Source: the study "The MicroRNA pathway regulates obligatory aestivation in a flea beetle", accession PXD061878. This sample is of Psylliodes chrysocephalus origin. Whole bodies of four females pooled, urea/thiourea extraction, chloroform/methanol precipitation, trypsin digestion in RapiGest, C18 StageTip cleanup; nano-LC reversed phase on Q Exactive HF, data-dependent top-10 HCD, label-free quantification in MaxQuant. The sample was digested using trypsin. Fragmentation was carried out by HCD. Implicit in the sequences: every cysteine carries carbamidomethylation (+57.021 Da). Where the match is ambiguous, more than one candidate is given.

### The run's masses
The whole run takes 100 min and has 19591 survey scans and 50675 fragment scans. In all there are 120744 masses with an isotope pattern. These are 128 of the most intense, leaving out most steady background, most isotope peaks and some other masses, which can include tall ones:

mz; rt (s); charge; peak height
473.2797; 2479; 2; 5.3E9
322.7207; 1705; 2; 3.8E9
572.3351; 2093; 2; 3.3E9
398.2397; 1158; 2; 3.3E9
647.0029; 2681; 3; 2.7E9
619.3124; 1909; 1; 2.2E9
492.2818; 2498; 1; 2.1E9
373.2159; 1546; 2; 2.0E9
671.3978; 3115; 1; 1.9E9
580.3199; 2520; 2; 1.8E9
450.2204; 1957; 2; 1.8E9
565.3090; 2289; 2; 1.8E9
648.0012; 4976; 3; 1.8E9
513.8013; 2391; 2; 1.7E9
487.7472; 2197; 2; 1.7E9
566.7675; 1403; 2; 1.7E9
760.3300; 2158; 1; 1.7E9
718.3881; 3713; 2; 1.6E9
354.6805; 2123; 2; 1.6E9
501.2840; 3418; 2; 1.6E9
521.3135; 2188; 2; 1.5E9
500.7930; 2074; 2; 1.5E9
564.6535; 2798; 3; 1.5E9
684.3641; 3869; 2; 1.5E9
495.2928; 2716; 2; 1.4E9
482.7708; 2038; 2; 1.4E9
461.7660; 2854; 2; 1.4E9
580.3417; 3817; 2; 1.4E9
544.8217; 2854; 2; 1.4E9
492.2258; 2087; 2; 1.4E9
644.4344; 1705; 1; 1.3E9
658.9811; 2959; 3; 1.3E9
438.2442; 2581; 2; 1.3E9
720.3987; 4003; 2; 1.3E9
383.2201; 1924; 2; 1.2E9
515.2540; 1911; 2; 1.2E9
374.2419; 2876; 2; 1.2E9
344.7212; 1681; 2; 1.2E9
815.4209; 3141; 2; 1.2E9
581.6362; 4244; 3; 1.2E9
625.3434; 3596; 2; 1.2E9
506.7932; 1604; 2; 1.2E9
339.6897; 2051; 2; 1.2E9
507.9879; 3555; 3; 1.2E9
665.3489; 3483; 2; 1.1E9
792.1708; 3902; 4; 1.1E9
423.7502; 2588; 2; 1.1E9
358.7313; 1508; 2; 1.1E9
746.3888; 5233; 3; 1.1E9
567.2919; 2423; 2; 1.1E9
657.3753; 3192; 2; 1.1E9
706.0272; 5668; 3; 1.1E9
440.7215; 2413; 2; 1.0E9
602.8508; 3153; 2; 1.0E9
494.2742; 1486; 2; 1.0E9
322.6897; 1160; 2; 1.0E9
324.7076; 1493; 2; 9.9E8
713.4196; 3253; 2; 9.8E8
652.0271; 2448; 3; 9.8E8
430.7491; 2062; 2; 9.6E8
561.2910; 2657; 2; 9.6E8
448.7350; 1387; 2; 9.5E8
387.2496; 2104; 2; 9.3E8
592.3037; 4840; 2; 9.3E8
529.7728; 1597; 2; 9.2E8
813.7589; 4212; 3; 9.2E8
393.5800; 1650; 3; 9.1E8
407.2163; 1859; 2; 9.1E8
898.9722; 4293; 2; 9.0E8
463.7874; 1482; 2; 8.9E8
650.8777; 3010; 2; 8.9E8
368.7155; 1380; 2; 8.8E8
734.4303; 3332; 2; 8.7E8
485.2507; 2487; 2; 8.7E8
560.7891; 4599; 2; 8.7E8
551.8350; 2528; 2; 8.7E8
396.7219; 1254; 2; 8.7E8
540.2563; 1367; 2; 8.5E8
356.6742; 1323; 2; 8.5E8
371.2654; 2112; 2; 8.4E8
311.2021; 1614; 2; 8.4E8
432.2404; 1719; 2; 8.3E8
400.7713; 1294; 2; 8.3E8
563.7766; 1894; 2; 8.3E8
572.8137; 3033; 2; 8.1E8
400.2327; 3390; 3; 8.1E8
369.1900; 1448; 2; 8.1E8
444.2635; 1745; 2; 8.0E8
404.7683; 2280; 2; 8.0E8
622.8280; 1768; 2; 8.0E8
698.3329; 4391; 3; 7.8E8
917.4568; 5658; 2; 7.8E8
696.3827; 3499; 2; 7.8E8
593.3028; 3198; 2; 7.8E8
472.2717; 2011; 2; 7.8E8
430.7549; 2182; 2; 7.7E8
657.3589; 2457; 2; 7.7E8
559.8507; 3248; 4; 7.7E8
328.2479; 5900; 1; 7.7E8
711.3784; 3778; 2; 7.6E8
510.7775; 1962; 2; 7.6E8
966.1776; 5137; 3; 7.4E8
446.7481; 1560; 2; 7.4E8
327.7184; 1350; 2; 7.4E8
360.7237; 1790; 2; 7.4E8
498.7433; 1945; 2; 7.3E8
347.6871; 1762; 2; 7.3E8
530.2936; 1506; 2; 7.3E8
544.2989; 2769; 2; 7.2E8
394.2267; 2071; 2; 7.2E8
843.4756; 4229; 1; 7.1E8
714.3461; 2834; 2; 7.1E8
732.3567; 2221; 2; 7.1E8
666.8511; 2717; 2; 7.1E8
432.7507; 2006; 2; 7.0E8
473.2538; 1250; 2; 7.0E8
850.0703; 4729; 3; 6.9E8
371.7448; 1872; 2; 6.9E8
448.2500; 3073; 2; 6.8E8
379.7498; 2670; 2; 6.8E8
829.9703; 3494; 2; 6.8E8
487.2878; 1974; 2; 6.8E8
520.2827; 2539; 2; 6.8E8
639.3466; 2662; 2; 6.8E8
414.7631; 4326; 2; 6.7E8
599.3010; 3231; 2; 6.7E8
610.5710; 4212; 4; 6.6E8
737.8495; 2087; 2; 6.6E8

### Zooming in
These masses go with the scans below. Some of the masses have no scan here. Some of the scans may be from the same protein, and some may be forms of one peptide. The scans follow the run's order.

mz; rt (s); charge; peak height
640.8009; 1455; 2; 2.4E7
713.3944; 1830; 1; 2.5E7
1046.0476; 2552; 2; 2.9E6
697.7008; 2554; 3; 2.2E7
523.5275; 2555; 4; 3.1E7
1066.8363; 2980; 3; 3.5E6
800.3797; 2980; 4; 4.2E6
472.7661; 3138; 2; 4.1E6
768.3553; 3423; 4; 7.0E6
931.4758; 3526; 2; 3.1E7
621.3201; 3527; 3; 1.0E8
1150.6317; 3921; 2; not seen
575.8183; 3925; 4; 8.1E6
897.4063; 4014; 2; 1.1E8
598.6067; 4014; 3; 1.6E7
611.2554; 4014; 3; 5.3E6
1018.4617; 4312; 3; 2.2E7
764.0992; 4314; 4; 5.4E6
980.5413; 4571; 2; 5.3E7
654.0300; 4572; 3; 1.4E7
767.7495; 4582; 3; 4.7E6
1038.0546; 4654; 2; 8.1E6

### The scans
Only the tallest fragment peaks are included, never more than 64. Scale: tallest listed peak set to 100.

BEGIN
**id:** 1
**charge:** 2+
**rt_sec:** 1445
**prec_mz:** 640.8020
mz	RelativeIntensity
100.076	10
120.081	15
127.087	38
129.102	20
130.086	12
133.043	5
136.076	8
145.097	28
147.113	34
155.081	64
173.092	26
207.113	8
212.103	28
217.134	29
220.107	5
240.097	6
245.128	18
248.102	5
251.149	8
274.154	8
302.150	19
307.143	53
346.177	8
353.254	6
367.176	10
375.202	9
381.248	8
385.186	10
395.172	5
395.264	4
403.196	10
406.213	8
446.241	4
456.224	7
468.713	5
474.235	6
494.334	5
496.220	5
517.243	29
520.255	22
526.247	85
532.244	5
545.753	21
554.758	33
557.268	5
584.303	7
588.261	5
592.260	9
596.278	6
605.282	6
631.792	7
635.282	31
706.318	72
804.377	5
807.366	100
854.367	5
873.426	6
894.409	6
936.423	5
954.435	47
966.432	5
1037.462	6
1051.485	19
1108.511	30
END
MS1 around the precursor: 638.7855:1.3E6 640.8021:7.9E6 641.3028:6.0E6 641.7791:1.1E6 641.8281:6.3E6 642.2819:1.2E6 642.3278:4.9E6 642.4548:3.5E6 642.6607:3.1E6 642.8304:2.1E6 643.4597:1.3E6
Peak annotations:
y1 +K 147.113
y2 +C 307.143
y3 +V 406.213
y4 +N 520.255
y5 +D 635.282
y6 +A 706.318
y7 +T 807.366
y8 +F 954.435
y9 +P 1051.485
y9^2 526.247
y10 +G 1108.511
y10^2 554.758
y11^2 +T 605.282
b2 +AT 173.092
b5 +GPF 474.235
y1-H2O 129.102
y1-NH3 130.086
y8-H2O 936.423
y8-H2O^2 468.713
y9-H2O^2 517.243
y10-H2O^2 545.753
y11-H2O^2 596.278
b2-H2O 155.081
b3-H2O 212.103
b5-H2O 456.224
b6-H2O 557.268
a2 145.097
a5 446.241
precursor-H2O^2 631.792
int. PF-CO 217.134
int. PF 245.128
int. GPF 302.150
int. PFT 346.177
int. TGPF 403.196
int. PFTAD 532.244
immonium F 120.081
immonium C(cam) 133.043
Proposed sequence: ATGPFTADNVCK
Conf.: 0.99

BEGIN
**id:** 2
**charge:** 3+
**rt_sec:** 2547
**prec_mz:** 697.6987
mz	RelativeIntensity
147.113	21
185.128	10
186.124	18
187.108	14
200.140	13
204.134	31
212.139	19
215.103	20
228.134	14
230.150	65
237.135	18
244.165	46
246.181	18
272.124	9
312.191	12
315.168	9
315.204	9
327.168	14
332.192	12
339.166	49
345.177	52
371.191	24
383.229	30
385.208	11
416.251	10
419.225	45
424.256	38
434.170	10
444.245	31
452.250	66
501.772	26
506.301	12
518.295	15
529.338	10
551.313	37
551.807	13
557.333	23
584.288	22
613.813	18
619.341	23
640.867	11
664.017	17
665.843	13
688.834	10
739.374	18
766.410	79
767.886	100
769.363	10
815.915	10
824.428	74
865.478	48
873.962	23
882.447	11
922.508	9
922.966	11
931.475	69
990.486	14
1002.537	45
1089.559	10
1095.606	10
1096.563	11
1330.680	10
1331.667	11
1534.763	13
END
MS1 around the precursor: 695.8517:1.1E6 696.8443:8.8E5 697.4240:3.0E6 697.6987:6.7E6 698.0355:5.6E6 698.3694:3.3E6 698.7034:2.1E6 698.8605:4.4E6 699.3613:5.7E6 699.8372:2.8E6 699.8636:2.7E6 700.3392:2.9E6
Peak annotations:
y1 +K 147.113
y2 +G 204.134
y3 +Q 332.192
y4 +S 419.225
y5 +V 518.295
y6 +T 619.341
y7 +F 766.410
y8 +V 865.478
y9 +H 1002.537
y9^2 501.772
y12 +NDV 1330.680
y12^2 665.843
y13^2 +F 739.374
y14 +G 1534.763
y14^2 767.886
y15^2 +I 824.428
y16^2 +V 873.962
y17^2 +D 931.475
y18^3 +K 664.017
b2 +TK 230.150
b3 +D 345.177
b4 +V 444.245
b5 +I 557.333
b9 990.486
b10 +V 1089.559
b11^2 +H 613.813
y2-H2O 186.124
y2-NH3 187.108
y3-NH3 315.168
y15-NH3^2 815.915
y17-NH3^2 922.966
b2-H2O 212.139
b3-H2O 327.168
a4 416.251
a5 529.338
int. DV 215.103
int. VH 237.135
int. DVIG 385.208
int. GFND 434.170
Proposed sequence: TKDVIGFNDVHVFTVSQGK
Conf.: 0.99

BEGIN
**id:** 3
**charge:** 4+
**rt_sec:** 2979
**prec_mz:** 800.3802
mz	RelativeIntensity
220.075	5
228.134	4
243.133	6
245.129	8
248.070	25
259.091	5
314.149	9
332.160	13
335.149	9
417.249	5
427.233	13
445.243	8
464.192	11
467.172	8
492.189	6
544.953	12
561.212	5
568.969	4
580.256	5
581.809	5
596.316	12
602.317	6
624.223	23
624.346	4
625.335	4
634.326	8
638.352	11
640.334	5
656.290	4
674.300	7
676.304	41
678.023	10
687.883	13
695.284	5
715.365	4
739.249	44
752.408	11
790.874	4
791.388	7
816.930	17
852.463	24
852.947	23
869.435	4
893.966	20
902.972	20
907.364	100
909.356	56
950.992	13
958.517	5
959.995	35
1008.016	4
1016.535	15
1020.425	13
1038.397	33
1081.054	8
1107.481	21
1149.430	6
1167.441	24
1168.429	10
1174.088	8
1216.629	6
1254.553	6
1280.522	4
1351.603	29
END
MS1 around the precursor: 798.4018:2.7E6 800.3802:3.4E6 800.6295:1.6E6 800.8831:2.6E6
Peak annotations:
y2 +CR 335.149
y3 +E 464.192
y4 +C 624.223
y5 +D 739.249
y7 +GL 909.356
y8 +E 1038.397
y9 +E 1167.441
y10 +L 1280.522
b10^2 581.809
b11^2 +I 638.352
b12^2 +V 687.883
b13^2 +E 752.408
b14^2 +E 816.930
b14^3 544.953
b16^2 +AT 902.972
b16^3 602.317
b17^2 +N 959.995
b17^3 640.334
b18^2 +L 1016.535
b18^3 678.023
b19^2 +E 1081.054
b21^2 +EG 1174.088
y9-H2O 1149.430
b16-H2O^2 893.966
b17-H2O^2 950.992
b18-NH3^2 1008.016
int. NI 228.134
int. LE 243.133
int. EE 259.091
Proposed sequence: KQFVHIASHNIVEEATNLEEGLDCECR
Conf.: 0.99

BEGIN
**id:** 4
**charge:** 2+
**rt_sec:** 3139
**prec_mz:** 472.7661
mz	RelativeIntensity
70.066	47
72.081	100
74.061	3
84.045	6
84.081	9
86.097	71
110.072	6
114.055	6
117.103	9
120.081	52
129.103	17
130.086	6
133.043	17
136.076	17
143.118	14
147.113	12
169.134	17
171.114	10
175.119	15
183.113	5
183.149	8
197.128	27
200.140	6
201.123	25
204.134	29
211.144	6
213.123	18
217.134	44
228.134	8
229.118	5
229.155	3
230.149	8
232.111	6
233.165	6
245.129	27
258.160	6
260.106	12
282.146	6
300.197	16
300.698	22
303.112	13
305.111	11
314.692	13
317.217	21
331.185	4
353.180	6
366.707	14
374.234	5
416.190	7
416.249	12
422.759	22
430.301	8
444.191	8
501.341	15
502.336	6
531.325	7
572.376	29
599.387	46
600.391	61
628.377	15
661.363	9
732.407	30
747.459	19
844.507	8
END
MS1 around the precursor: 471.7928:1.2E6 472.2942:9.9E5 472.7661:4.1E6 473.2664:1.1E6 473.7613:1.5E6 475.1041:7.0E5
Peak annotations:
y1 +K 147.113
y2 +G 204.134
y3 +I 317.217
y4 +I 430.301
y5 +A 501.341
y6 +A 572.376
y7 +C 732.407
y7^2 366.707
b1 +[Acetyl]-A 114.055
b2 +V 213.123
b4 +CA 444.191
y1-H2O 129.103
y1-NH3 130.086
int. CAA 303.112
immonium V 72.081
immonium K-NH3 84.081
immonium L/I 86.097
immonium C(cam) 133.043
Proposed sequence: [Acetyl]-AVCAAIIGK
Conf.: 0.99

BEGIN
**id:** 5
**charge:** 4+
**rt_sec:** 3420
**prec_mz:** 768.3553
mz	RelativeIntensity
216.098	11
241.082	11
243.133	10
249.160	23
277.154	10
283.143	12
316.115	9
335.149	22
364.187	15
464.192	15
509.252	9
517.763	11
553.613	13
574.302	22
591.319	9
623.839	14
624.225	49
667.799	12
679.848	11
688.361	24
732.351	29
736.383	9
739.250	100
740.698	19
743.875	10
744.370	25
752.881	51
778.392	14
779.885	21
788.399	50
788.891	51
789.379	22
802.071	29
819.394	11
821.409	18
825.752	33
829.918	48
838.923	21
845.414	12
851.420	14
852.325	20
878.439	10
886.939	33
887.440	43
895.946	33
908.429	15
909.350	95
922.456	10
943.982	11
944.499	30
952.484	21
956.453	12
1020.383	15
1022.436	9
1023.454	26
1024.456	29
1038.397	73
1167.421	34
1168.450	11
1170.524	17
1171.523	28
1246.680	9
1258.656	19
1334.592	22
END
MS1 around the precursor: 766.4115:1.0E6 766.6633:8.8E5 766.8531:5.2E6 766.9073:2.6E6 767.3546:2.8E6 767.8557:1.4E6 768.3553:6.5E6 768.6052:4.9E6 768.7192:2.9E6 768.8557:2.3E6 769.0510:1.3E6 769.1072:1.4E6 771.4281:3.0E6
Against scan 3, this peptide measures about 128.10 Da lighter. The peaks in common include that scan's y2, y3, y4, y5, y7 and y8. Shifted by that mass, divided by the ion's charge: that scan's b10^2 to 517.763 (b9^2 here), b11^2 to 574.302 (b10^2 here), b12^2 to 623.839 (b11^2 here), b13^2 to 688.361 (b12^2 here), b14^2 to 752.881 (b13^2 here).
Peak annotations:
y2 +CR 335.149
y3 +E 464.192
y4 +C 624.225
y5 +D 739.250
y6 +L 852.325
y7 +G 909.350
y8 +E 1038.397
b9^2 517.763
b10^2 +I 574.302
b11 +V 1246.680
b11^2 623.839
b12^2 +E 688.361
b13^2 +E 752.881
b14^2 +A 788.399
b15^2 +T 838.923
b16^2 +N 895.946
b17^2 +L 952.484
y8-H2O 1020.383
b9-NH3^2 509.252
b12-NH3^2 679.848
b13-H2O^2 743.875
b13-NH3^2 744.370
b14-NH3^2 779.885
b15-H2O^2 829.918
b16-H2O^2 886.939
b16-NH3^2 887.440
b17-NH3^2 943.982
int. TN 216.098
int. LE 243.133
int. EEG 316.115
Proposed sequence: QFVHIASHNIVEEATNLEEGLDCECR
Conf.: 0.99

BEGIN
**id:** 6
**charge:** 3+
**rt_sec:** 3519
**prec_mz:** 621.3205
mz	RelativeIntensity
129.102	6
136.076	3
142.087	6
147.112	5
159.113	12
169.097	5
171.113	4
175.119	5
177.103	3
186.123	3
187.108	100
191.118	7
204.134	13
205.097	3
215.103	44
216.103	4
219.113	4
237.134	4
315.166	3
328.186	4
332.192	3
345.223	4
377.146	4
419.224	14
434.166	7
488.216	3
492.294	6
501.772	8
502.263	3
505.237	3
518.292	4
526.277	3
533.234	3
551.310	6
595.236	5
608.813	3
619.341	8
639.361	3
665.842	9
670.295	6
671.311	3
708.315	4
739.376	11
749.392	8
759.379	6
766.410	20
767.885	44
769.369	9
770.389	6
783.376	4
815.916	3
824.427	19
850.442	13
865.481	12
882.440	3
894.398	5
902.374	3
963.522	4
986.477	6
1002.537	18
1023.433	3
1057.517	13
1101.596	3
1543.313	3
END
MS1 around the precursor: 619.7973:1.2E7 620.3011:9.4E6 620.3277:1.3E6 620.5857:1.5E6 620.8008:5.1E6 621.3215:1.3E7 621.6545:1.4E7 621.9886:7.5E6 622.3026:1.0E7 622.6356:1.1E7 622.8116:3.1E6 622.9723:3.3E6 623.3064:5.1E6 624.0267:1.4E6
Relative to scan 2, the neutral mass is about 229.13 Da lighter. Recurring here: that scan's y7, y8, y9, y9^2, y12^2, y13^2, y14^2 and y15^2.
Peak annotations:
y1 +K 147.112
y2 +G 204.134
y3 +Q 332.192
y4 +S 419.224
y5 +V 518.292
y6 +T 619.341
y7 +F 766.410
y8 +V 865.481
y9 +H 1002.537
y9^2 501.772
y10 +V 1101.596
y10^2 551.310
y11^2 +D 608.813
y12^2 +N 665.842
y13^2 +F 739.376
y14^2 +G 767.885
y15^2 +I 824.427
b2 +DV 215.103
b3 +I 328.186
y1-H2O 129.102
y2-H2O 186.123
y3-NH3 315.166
y14-NH3^2 759.379
y15-NH3^2 815.916
a2 187.108
int. IG 171.113
int. GF-CO 177.103
int. GF 205.097
int. VH 237.134
int. FND 377.146
int. GFND 434.166
Proposed sequence: DVIGFNDVHVFTVSQGK
Conf.: 0.99
Probable second peptide in the scan: SVASEMIFFGR [z=2] - y1 175.119, y4 526.277, y5 639.361, y8 986.477, y9 1057.517

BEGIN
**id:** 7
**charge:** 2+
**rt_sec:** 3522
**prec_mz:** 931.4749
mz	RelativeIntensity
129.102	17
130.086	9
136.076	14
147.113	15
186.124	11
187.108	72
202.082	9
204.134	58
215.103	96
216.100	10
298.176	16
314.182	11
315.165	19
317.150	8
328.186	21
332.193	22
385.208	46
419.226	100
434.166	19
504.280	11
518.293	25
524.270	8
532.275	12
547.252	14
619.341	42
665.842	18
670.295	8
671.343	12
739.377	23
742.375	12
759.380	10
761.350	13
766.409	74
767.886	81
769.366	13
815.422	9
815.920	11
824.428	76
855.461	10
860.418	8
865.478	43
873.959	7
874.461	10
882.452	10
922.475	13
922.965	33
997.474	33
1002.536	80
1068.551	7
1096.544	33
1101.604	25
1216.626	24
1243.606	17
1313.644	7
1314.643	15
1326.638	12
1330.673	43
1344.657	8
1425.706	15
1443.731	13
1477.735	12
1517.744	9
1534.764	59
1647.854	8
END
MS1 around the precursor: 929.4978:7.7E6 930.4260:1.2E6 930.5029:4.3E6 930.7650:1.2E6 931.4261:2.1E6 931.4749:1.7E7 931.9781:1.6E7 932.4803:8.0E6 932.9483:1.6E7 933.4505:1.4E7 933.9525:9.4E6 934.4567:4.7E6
The same neutral mass as scan 6, in a different charge state and at about the same time. The peaks in common include scan 6's y7, y8, y9, y10, y12^2, y13^2, y14^2 and y15^2.
Peak annotations:
y1 +K 147.113
y2 +G 204.134
y3 +Q 332.193
y4 +S 419.226
y5 +V 518.293
y6 +T 619.341
y7 +F 766.409
y8 +V 865.478
y9 +H 1002.536
y10 +V 1101.604
y11 +D 1216.626
y12 +N 1330.673
y12^2 665.842
y13 +F 1477.735
y13^2 739.377
y14 +G 1534.764
y14^2 767.886
y15 +I 1647.854
y15^2 824.428
y16^2 +V 873.959
b2 +DV 215.103
b3 +I 328.186
b4 +G 385.208
b5 +F 532.275
b7 +ND 761.350
b8 +V 860.418
b9 +H 997.474
b10 +V 1096.544
b11 +F 1243.606
b12 +T 1344.657
b13 +V 1443.731
y1-H2O 129.102
y1-NH3 130.086
y2-H2O 186.124
y3-H2O 314.182
y3-NH3 315.165
y12-NH3 1313.644
y14-NH3 1517.744
y14-NH3^2 759.380
y15-H2O^2 815.422
y15-NH3^2 815.920
b12-H2O 1326.638
b13-H2O 1425.706
a2 187.108
a5 504.280
a10 1068.551
precursor-H2O^2 922.475
precursor-NH3^2 922.965
int. SQ 216.100
int. GFND 434.166
y16^2 13C 874.461
Proposed sequence: DVIGFNDVHVFTVSQGK
Conf.: 0.99
Probable second peptide in the scan: NSGCQGGDMVLAFDYVK [z=2] - b2 202.082, y4 524.270, y5 671.343, y6 742.375, y7 855.461, y12 1314.643

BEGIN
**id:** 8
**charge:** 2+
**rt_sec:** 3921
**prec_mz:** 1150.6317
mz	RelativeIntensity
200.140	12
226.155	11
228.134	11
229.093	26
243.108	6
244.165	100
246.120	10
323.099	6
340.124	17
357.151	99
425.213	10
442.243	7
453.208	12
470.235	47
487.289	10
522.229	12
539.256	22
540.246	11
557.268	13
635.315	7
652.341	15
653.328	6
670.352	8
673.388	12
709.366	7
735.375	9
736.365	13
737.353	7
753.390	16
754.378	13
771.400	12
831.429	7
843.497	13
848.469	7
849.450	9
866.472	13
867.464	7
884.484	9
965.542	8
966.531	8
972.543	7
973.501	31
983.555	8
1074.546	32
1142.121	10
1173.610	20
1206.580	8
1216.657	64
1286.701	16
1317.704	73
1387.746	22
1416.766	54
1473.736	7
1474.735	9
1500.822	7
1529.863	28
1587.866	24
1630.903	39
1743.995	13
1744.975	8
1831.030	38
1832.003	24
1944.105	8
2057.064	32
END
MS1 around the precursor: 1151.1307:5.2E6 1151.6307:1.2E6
Peak annotations:
y2 +PK 244.165
y4 +KD 487.289
y6 +SV 673.388
y8 +GL 843.497
y9 +E 972.543
y11 +PF 1216.657
y12 +T 1317.704
y13 +V 1416.766
y14 +L 1529.863
y15 +T 1630.903
y16 +L 1743.995
y17 +S 1831.030
y18 +I 1944.105
b2 +NN 229.093
b3 +Q 357.151
b4 +I 470.235
b5 +S 557.268
b6 +L 670.352
b7 +T 771.400
b8 +L 884.484
b9 +V 983.555
y2-H2O 226.155
b3-NH3 340.124
b4-NH3 453.208
b5-H2O 539.256
b5-NH3 540.246
b6-H2O 652.341
b6-NH3 653.328
b7-H2O 753.390
b7-NH3 754.378
b8-H2O 866.472
b8-NH3 867.464
b9-H2O 965.542
b9-NH3 966.531
a4 442.243
precursor-NH3^2 1142.121
int. NQ 243.108
Proposed sequence: NNQISLTLVTPFEGLSVKDPK
Conf.: 0.99

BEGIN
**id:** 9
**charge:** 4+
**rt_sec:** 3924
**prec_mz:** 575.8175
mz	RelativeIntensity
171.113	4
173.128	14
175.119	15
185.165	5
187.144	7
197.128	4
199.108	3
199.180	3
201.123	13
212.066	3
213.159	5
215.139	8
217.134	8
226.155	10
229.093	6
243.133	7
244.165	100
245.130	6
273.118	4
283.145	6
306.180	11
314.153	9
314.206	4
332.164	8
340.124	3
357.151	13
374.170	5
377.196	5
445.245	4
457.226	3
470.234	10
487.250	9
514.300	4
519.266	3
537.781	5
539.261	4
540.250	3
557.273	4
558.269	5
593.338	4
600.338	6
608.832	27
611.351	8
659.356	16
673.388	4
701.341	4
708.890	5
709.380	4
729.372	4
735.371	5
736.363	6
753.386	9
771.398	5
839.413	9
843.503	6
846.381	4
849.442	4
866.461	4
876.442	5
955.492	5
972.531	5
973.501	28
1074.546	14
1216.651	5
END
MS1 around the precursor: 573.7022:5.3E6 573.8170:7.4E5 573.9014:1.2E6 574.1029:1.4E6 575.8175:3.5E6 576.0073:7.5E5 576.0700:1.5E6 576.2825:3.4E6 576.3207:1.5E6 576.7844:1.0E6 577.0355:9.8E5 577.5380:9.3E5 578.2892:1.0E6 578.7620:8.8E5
The same neutral mass as scan 8, at another charge and at about the same time. The peaks in common include that scan's b3, b4, b5, b7, y2, y6, y9 and y11.
Peak annotations:
y2 +PK 244.165
y6 673.388
y9 +EGL 972.531
y11 +PF 1216.651
y11^2 608.832
y12^2 +T 659.356
y13^2 +V 708.890
b2 +NN 229.093
b3 +Q 357.151
b4 +I 470.234
b5 +S 557.273
b7 +LT 771.398
y2-H2O 226.155
b2-NH3 212.066
b3-NH3 340.124
b5-H2O 539.261
b7-H2O 753.386
int. GL 171.113
int. IS-CO 173.128
int. LV-CO 185.165
int. LT-CO 187.144
int. LT-H2O 197.128
int. TP 199.108
int. IS 201.123
int. LV 213.159
int. LT 215.139
int. PF-CO 217.134
int. PF 245.130
int. ISL 314.206
int. PFE 374.170
int. VTPF 445.245
Proposed sequence: NNQISLTLVTPFEGLSVKDPK
Conf.: 0.99

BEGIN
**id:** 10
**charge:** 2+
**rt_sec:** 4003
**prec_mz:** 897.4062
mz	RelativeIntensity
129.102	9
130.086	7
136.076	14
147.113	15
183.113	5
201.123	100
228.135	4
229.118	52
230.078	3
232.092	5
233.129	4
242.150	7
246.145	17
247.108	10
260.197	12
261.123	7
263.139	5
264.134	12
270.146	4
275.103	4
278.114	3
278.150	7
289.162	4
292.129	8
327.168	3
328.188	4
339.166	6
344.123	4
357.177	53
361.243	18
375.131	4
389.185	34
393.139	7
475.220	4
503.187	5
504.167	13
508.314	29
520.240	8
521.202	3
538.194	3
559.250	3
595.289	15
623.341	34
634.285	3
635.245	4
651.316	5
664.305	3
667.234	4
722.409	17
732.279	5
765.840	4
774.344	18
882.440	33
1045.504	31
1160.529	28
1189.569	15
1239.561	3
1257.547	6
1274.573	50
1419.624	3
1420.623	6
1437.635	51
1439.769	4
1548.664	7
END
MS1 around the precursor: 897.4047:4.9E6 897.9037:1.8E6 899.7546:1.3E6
Peak annotations:
y1 +K 147.113
y2 +L 260.197
y3 +T 361.243
y4 +F 508.314
y5 +D 623.341
y6 +V 722.409
y7 +C 882.440
y8 +Y 1045.504
y9 +D 1160.529
y10 +N 1274.573
y11 +Y 1437.635
b2 +DL 229.118
b3 +Q 357.177
b4 +Y 520.240
b5 +N 634.285
y1-H2O 129.102
y1-NH3 130.086
y10-NH3 1257.547
y11-H2O 1419.624
y12-NH3 1548.664
y12-H2O^2 774.344
b3-H2O 339.166
b6-NH3 732.279
a2 201.123
int. ND 230.078
int. LQ 242.150
int. QY-CO 264.134
int. YN 278.114
int. QY 292.129
int. CVD 375.131
int. YND 393.139
int. QYND 521.202
int. DYCV 538.194
immonium Y 136.076
Proposed sequence: DLQYNDYCVDFTLK
Conf.: 0.99

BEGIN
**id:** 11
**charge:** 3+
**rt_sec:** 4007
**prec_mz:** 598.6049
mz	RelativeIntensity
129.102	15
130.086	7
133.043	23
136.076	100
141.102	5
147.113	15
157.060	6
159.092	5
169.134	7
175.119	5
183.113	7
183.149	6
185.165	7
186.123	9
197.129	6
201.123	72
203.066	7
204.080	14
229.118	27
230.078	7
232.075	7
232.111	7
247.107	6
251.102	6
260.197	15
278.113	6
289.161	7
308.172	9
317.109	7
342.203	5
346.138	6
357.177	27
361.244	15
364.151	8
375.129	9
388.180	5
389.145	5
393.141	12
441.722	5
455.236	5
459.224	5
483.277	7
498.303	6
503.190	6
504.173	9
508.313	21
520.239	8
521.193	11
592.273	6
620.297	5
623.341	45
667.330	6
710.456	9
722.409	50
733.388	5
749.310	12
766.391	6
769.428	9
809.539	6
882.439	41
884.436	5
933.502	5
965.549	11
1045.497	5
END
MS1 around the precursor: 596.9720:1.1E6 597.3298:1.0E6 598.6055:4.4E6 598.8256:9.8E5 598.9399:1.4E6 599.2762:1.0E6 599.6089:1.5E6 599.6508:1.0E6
Same neutral mass as scan 10, at another charge and at about the same time. The peaks in common include scan 10's y1, y2, y3, y4, y5, y6, y7 and y8.
Peak annotations:
y1 +K 147.113
y2 +L 260.197
y3 +T 361.244
y4 +F 508.313
y5 +D 623.341
y6 +V 722.409
y7 +C 882.439
y7^2 441.722
y8 +Y 1045.497
b2 +DL 229.118
b3 +Q 357.177
b4 +Y 520.239
b6 +ND 749.310
y1-H2O 129.102
y1-NH3 130.086
a2 201.123
int. ND 230.078
int. YN 278.113
int. DFT-H2O 346.138
int. DFT 364.151
int. YND 393.141
immonium C(cam) 133.043
immonium Y 136.076
Proposed sequence: DLQYNDYCVDFTLK
Conf.: 0.99
Probable second peptide in the scan: AHVFPDVPTVLESWAK [z=3] - b3 308.172, y6 733.388, b7 766.391, y8 933.502

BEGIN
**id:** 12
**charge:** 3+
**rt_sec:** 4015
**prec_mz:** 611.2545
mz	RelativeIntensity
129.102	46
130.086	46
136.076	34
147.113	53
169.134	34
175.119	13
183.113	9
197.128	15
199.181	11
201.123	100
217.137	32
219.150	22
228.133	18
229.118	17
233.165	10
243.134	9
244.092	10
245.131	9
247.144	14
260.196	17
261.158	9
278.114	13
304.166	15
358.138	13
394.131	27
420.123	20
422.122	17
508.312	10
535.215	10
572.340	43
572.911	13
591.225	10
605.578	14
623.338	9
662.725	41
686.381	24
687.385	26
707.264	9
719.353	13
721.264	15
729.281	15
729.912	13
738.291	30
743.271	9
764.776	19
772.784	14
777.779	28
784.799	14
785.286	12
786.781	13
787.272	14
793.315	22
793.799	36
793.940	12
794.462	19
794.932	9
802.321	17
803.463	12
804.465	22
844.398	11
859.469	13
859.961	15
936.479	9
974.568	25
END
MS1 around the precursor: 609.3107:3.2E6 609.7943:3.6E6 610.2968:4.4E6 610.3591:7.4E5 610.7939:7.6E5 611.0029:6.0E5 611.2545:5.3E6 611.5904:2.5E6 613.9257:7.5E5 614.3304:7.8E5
Compared with scan 10, the neutral mass is about 37.94 Da heavier. The peaks in common include that scan's b2, y1, y2, y4 and y5.
Peak annotations:
y1 +K 147.113
y2 +L 260.196
y4 +FT 508.312
y5 +D 623.338
y11^2 738.291
y12^2 +Q 802.321
y12^3 535.215
y13^3 +L 572.911
b2 +DL 229.118
y1-H2O 129.102
y1-NH3 130.086
y9-NH3^2 591.225
y11-H2O^2 729.281
y12-H2O^2 793.315
a2 201.123
precursor-NH3^3 605.578
immonium Y 136.076
Proposed sequence: DLQYNDYCVDFTLK + a calcium ion in place of two protons (+37.947 Da) (site open)
Conf.: 0.90

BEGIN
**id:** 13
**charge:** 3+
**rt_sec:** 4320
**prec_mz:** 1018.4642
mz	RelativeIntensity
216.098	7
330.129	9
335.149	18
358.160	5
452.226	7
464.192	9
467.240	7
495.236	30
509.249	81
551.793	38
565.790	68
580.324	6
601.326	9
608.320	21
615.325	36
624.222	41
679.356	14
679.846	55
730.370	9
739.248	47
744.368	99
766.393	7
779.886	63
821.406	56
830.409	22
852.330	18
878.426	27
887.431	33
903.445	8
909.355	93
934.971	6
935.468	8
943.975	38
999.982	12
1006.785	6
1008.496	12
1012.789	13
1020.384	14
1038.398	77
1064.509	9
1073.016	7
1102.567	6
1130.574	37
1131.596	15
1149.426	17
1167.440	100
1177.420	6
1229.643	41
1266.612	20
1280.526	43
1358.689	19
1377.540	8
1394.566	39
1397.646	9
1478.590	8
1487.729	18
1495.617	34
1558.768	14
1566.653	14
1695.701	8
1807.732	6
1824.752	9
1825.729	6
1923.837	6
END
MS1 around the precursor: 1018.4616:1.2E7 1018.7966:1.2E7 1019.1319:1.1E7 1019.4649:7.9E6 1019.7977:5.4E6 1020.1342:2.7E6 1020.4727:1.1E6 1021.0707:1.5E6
Relative to scan 5, the neutral mass is about 17.02 Da lighter. Recurring here: scan 5's y2, y3, y4, y5, y6, y7 and y8. Moved by the same mass, divided by the ion's charge: that scan's b9^2 to 509.249, b10^2 to 565.790, b11 to 1229.643, b11^2 to 615.325, b12^2 to 679.846.
Peak annotations:
y2 +CR 335.149
y3 +E 464.192
y4 +C 624.222
y5 +D 739.248
y6 +L 852.330
y7 +G 909.355
y8 +E 1038.398
y9 +E 1167.440
y10 +L 1280.526
y11 +N 1394.566
y12 +T 1495.617
y13 +A 1566.653
y14 +E 1695.701
y15 +E 1824.752
b4 495.236
b5 +I 608.320
b6 +A 679.356
b7 +S 766.393
b8 +H 903.445
b8^2 452.226
b9^2 +N 509.249
b10 +I 1130.574
b10^2 565.790
b11 +V 1229.643
b11^2 615.325
b12 +E 1358.689
b12^2 679.846
b13 +E 1487.729
b13^2 744.368
b14 +A 1558.768
b14^2 779.886
b15^2 +T 830.409
b16^2 +N 887.431
b17^2 +L 943.975
b18^2 +E 1008.496
b19^2 +E 1073.016
y8-H2O 1020.384
y9-H2O 1149.426
y11-NH3 1377.540
y12-NH3 1478.590
b15-H2O^2 821.406
b16-H2O^2 878.426
b17-H2O^2 934.971
b17-NH3^2 935.468
b18-NH3^2 999.982
b19-NH3^2 1064.509
a4 467.240
a5 580.324
precursor-NH3^3 1012.789
int. TN 216.098
int. EEA 330.129
int. VEE 358.160
Proposed sequence: [Gln->pyro-Glu]-QFVHIASHNIVEEATNLEEGLDCECR
Conf.: 0.99

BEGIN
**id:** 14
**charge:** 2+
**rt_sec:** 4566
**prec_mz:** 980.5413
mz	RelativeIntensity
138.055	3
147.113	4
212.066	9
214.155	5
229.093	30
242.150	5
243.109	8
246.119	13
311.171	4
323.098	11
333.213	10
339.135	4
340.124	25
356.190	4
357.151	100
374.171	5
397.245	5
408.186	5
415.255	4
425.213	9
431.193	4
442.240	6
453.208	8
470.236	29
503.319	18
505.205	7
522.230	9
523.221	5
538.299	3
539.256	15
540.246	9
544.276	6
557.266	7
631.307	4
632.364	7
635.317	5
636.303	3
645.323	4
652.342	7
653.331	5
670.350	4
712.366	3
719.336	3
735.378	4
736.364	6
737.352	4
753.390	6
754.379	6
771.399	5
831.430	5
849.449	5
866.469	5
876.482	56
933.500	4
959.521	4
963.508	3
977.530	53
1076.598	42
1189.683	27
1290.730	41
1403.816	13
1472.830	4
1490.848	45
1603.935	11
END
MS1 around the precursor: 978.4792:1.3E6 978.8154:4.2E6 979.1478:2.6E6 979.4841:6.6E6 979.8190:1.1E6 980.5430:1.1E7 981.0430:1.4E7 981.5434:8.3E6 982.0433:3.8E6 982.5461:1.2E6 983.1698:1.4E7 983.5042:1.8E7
Relative to scan 9, the neutral mass is about 340.17 Da lighter. The peaks in common include scan 9's b2, b3, b4, b5 and b7. Moved by the same mass: that scan's y6 to 333.213 (y3 here), y9 to 632.364 (y6 here), y11 to 876.482 (y8 here).
Peak annotations:
y1 +K 147.113
y3 +SV 333.213
y5 +GL 503.319
y6 +E 632.364
y8 +PF 876.482
y9 +T 977.530
y10 +V 1076.598
y11 +L 1189.683
y12 +T 1290.730
y13 +L 1403.816
y14 +S 1490.848
y15 +I 1603.935
b2 +NN 229.093
b3 +Q 357.151
b4 +I 470.236
b5 +S 557.266
b6 +L 670.350
b7 +T 771.399
y9-H2O 959.521
y14-H2O 1472.830
b2-NH3 212.066
b3-NH3 340.124
b4-NH3 453.208
b5-H2O 539.256
b5-NH3 540.246
b6-H2O 652.342
b6-NH3 653.331
b7-H2O 753.390
b7-NH3 754.379
b8-H2O 866.469
a4 442.240
int. QI-CO 214.155
int. QI 242.150
int. NQ 243.109
int. NQI 356.190
int. PFE 374.171
int. ISLT 415.255
int. PFEG 431.193
int. PFEGL 544.276
int. PFEGLS 631.307
Proposed sequence: NNQISLTLVTPFEGLSVK
Conf.: 0.99

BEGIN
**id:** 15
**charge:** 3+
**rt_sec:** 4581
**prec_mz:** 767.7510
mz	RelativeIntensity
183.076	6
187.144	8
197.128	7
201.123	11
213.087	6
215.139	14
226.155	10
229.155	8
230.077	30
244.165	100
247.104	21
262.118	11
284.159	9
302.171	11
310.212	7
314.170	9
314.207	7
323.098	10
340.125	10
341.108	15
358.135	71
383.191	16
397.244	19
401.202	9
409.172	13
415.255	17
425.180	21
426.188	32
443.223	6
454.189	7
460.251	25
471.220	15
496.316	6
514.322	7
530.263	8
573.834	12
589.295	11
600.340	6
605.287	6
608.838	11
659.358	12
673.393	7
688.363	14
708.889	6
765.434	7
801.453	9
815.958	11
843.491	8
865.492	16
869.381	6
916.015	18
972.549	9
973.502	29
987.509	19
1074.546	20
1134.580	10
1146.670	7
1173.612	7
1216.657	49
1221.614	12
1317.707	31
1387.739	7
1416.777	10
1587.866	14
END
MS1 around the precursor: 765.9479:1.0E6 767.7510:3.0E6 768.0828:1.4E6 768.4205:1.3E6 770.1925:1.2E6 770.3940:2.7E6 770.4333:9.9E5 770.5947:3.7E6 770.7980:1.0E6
Relative to scan 8, this peptide measures about 0.98 Da heavier. Shared peaks include scan 8's y2, y6, y8, y9, y11, y12 and y13. Moved by the same mass: that scan's b2 to 230.077, b3 to 358.135, b4 to 471.220.
Peak annotations:
y2 +PK 244.165
y6 673.393
y8 +GL 843.491
y9 +E 972.549
y11 +PF 1216.657
y11^2 608.838
y12 +T 1317.707
y12^2 659.358
y13 +V 1416.777
y13^2 708.889
y14^2 +L 765.434
y15^2 +T 815.958
y17^2 +SL 916.015
b2 +NN[Deamidated] 230.077
b3 +Q 358.135
b4 +I 471.220
y2-H2O 226.155
b3-H2O 340.125
b3-NH3 341.108
b4-NH3 454.189
a4 443.223
int. LT-CO 187.144
int. LT-H2O 197.128
int. IS 201.123
int. DP 213.087
int. LT 215.139
int. SLT-H2O 284.159
int. SLT 302.171
int. ISL 314.207
int. ISLT 415.255
Proposed sequence: NN[Deamidated]QISLTLVTPFEGLSVKDPK
Conf.: 0.70
Next best: N[Deamidated]NQISLTLVTPFEGLSVKDPK 0.25

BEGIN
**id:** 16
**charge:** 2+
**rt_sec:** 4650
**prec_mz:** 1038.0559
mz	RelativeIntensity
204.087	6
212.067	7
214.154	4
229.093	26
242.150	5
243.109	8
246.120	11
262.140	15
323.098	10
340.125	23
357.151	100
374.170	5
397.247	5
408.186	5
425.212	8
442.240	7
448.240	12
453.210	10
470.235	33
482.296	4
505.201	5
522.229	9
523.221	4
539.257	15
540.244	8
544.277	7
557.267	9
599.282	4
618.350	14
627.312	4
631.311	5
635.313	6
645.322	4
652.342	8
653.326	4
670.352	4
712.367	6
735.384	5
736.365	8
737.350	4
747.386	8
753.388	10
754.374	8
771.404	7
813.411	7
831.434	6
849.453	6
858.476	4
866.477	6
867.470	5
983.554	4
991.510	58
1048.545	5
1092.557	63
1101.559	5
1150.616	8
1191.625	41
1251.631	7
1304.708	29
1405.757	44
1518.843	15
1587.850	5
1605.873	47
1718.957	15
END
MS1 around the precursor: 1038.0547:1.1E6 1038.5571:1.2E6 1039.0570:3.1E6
Compared with scan 14, the neutral mass is about 115.03 Da heavier. Recurring here: scan 14's b2, b3, b4, b5, b6 and b7. Moved by the same mass: scan 14's y1 to 262.140 (y2 here), y3 to 448.240 (y4 here), y5 to 618.350 (y6 here), y6 to 747.386 (y7 here), y8 to 991.510 (y9 here).
Peak annotations:
y2 +KD 262.140
y4 +SV 448.240
y6 +GL 618.350
y7 +E 747.386
y9 +PF 991.510
y10 +T 1092.557
y11 +V 1191.625
y12 +L 1304.708
y13 +T 1405.757
y14 +L 1518.843
y15 +S 1605.873
y16 +I 1718.957
b2 +NN 229.093
b3 +Q 357.151
b4 +I 470.235
b5 +S 557.267
b6 +L 670.352
b7 +T 771.404
b9 +LV 983.554
y15-H2O 1587.850
b2-NH3 212.067
b3-NH3 340.125
b4-NH3 453.210
b5-H2O 539.257
b5-NH3 540.244
b6-H2O 652.342
b6-NH3 653.326
b7-H2O 753.388
b7-NH3 754.374
b8-H2O 866.477
a4 442.240
int. QI-CO 214.154
int. QI 242.150
int. NQ 243.109
int. PFE 374.170
int. PFEGL 544.277
int. PFEGLS 631.311
Proposed sequence: NNQISLTLVTPFEGLSVKD
Conf.: 0.99

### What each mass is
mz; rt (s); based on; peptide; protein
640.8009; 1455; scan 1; ATGPFTADNVCK; Apolipophorin (A0A9P0CET2)
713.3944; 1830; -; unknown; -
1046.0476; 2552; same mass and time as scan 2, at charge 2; TKDVIGFNDVHVFTVSQGK; Apolipophorin (A0A9P0CET2)
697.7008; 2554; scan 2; TKDVIGFNDVHVFTVSQGK; Apolipophorin (A0A9P0CET2)
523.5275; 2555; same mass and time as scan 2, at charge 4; TKDVIGFNDVHVFTVSQGK; Apolipophorin (A0A9P0CET2)
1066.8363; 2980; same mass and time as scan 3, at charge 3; KQFVHIASHNIVEEATNLEEGLDCECR; Apolipophorin (A0A9P0CET2)
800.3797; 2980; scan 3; KQFVHIASHNIVEEATNLEEGLDCECR; Apolipophorin (A0A9P0CET2)
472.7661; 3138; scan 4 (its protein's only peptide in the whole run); [Acetyl]-AVCAAIIGK; Trafficking protein particle complex subunit 2-like protein (A0A9P0D2Q8) (rests on one peptide)
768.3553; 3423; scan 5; QFVHIASHNIVEEATNLEEGLDCECR; Apolipophorin (A0A9P0CET2)
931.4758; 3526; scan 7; DVIGFNDVHVFTVSQGK; Apolipophorin (A0A9P0CET2)
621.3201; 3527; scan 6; DVIGFNDVHVFTVSQGK; Apolipophorin (A0A9P0CET2)
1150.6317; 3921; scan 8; NNQISLTLVTPFEGLSVKDPK; Apolipophorin (A0A9P0CET2)
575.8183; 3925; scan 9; NNQISLTLVTPFEGLSVKDPK; Apolipophorin (A0A9P0CET2)
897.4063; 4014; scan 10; DLQYNDYCVDFTLK; Apolipophorin (A0A9P0CET2)
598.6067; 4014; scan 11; DLQYNDYCVDFTLK; Apolipophorin (A0A9P0CET2)
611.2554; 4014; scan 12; DLQYNDYCVDFTLK plus a calcium ion in place of two protons (+37.947 Da), site not determined; Apolipophorin (A0A9P0CET2)
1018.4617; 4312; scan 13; [Gln->pyro-Glu]-QFVHIASHNIVEEATNLEEGLDCECR; Apolipophorin (A0A9P0CET2)
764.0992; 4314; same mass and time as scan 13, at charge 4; [Gln->pyro-Glu]-QFVHIASHNIVEEATNLEEGLDCECR; Apolipophorin (A0A9P0CET2)
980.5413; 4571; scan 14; NNQISLTLVTPFEGLSVK; Apolipophorin (A0A9P0CET2)
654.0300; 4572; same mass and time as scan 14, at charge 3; NNQISLTLVTPFEGLSVK; Apolipophorin (A0A9P0CET2)
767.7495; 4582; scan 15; NN[Deamidated]QISLTLVTPFEGLSVKDPK (site uncertain); Apolipophorin (A0A9P0CET2)
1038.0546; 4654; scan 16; NNQISLTLVTPFEGLSVKD; Apolipophorin (A0A9P0CET2)

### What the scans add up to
- Scans 1, 2, 3, 5, 6, 7, 8, 9, 10, 11, 12, 13, 14, 15 and 16: 9 peptides of Apolipophorin (PSYICH_LOCUS3168, A0A9P0CET2). These scans cover residues 3216-3236, 3238-3256, 3268-3281 and 3301-3339 of its 3356 residues.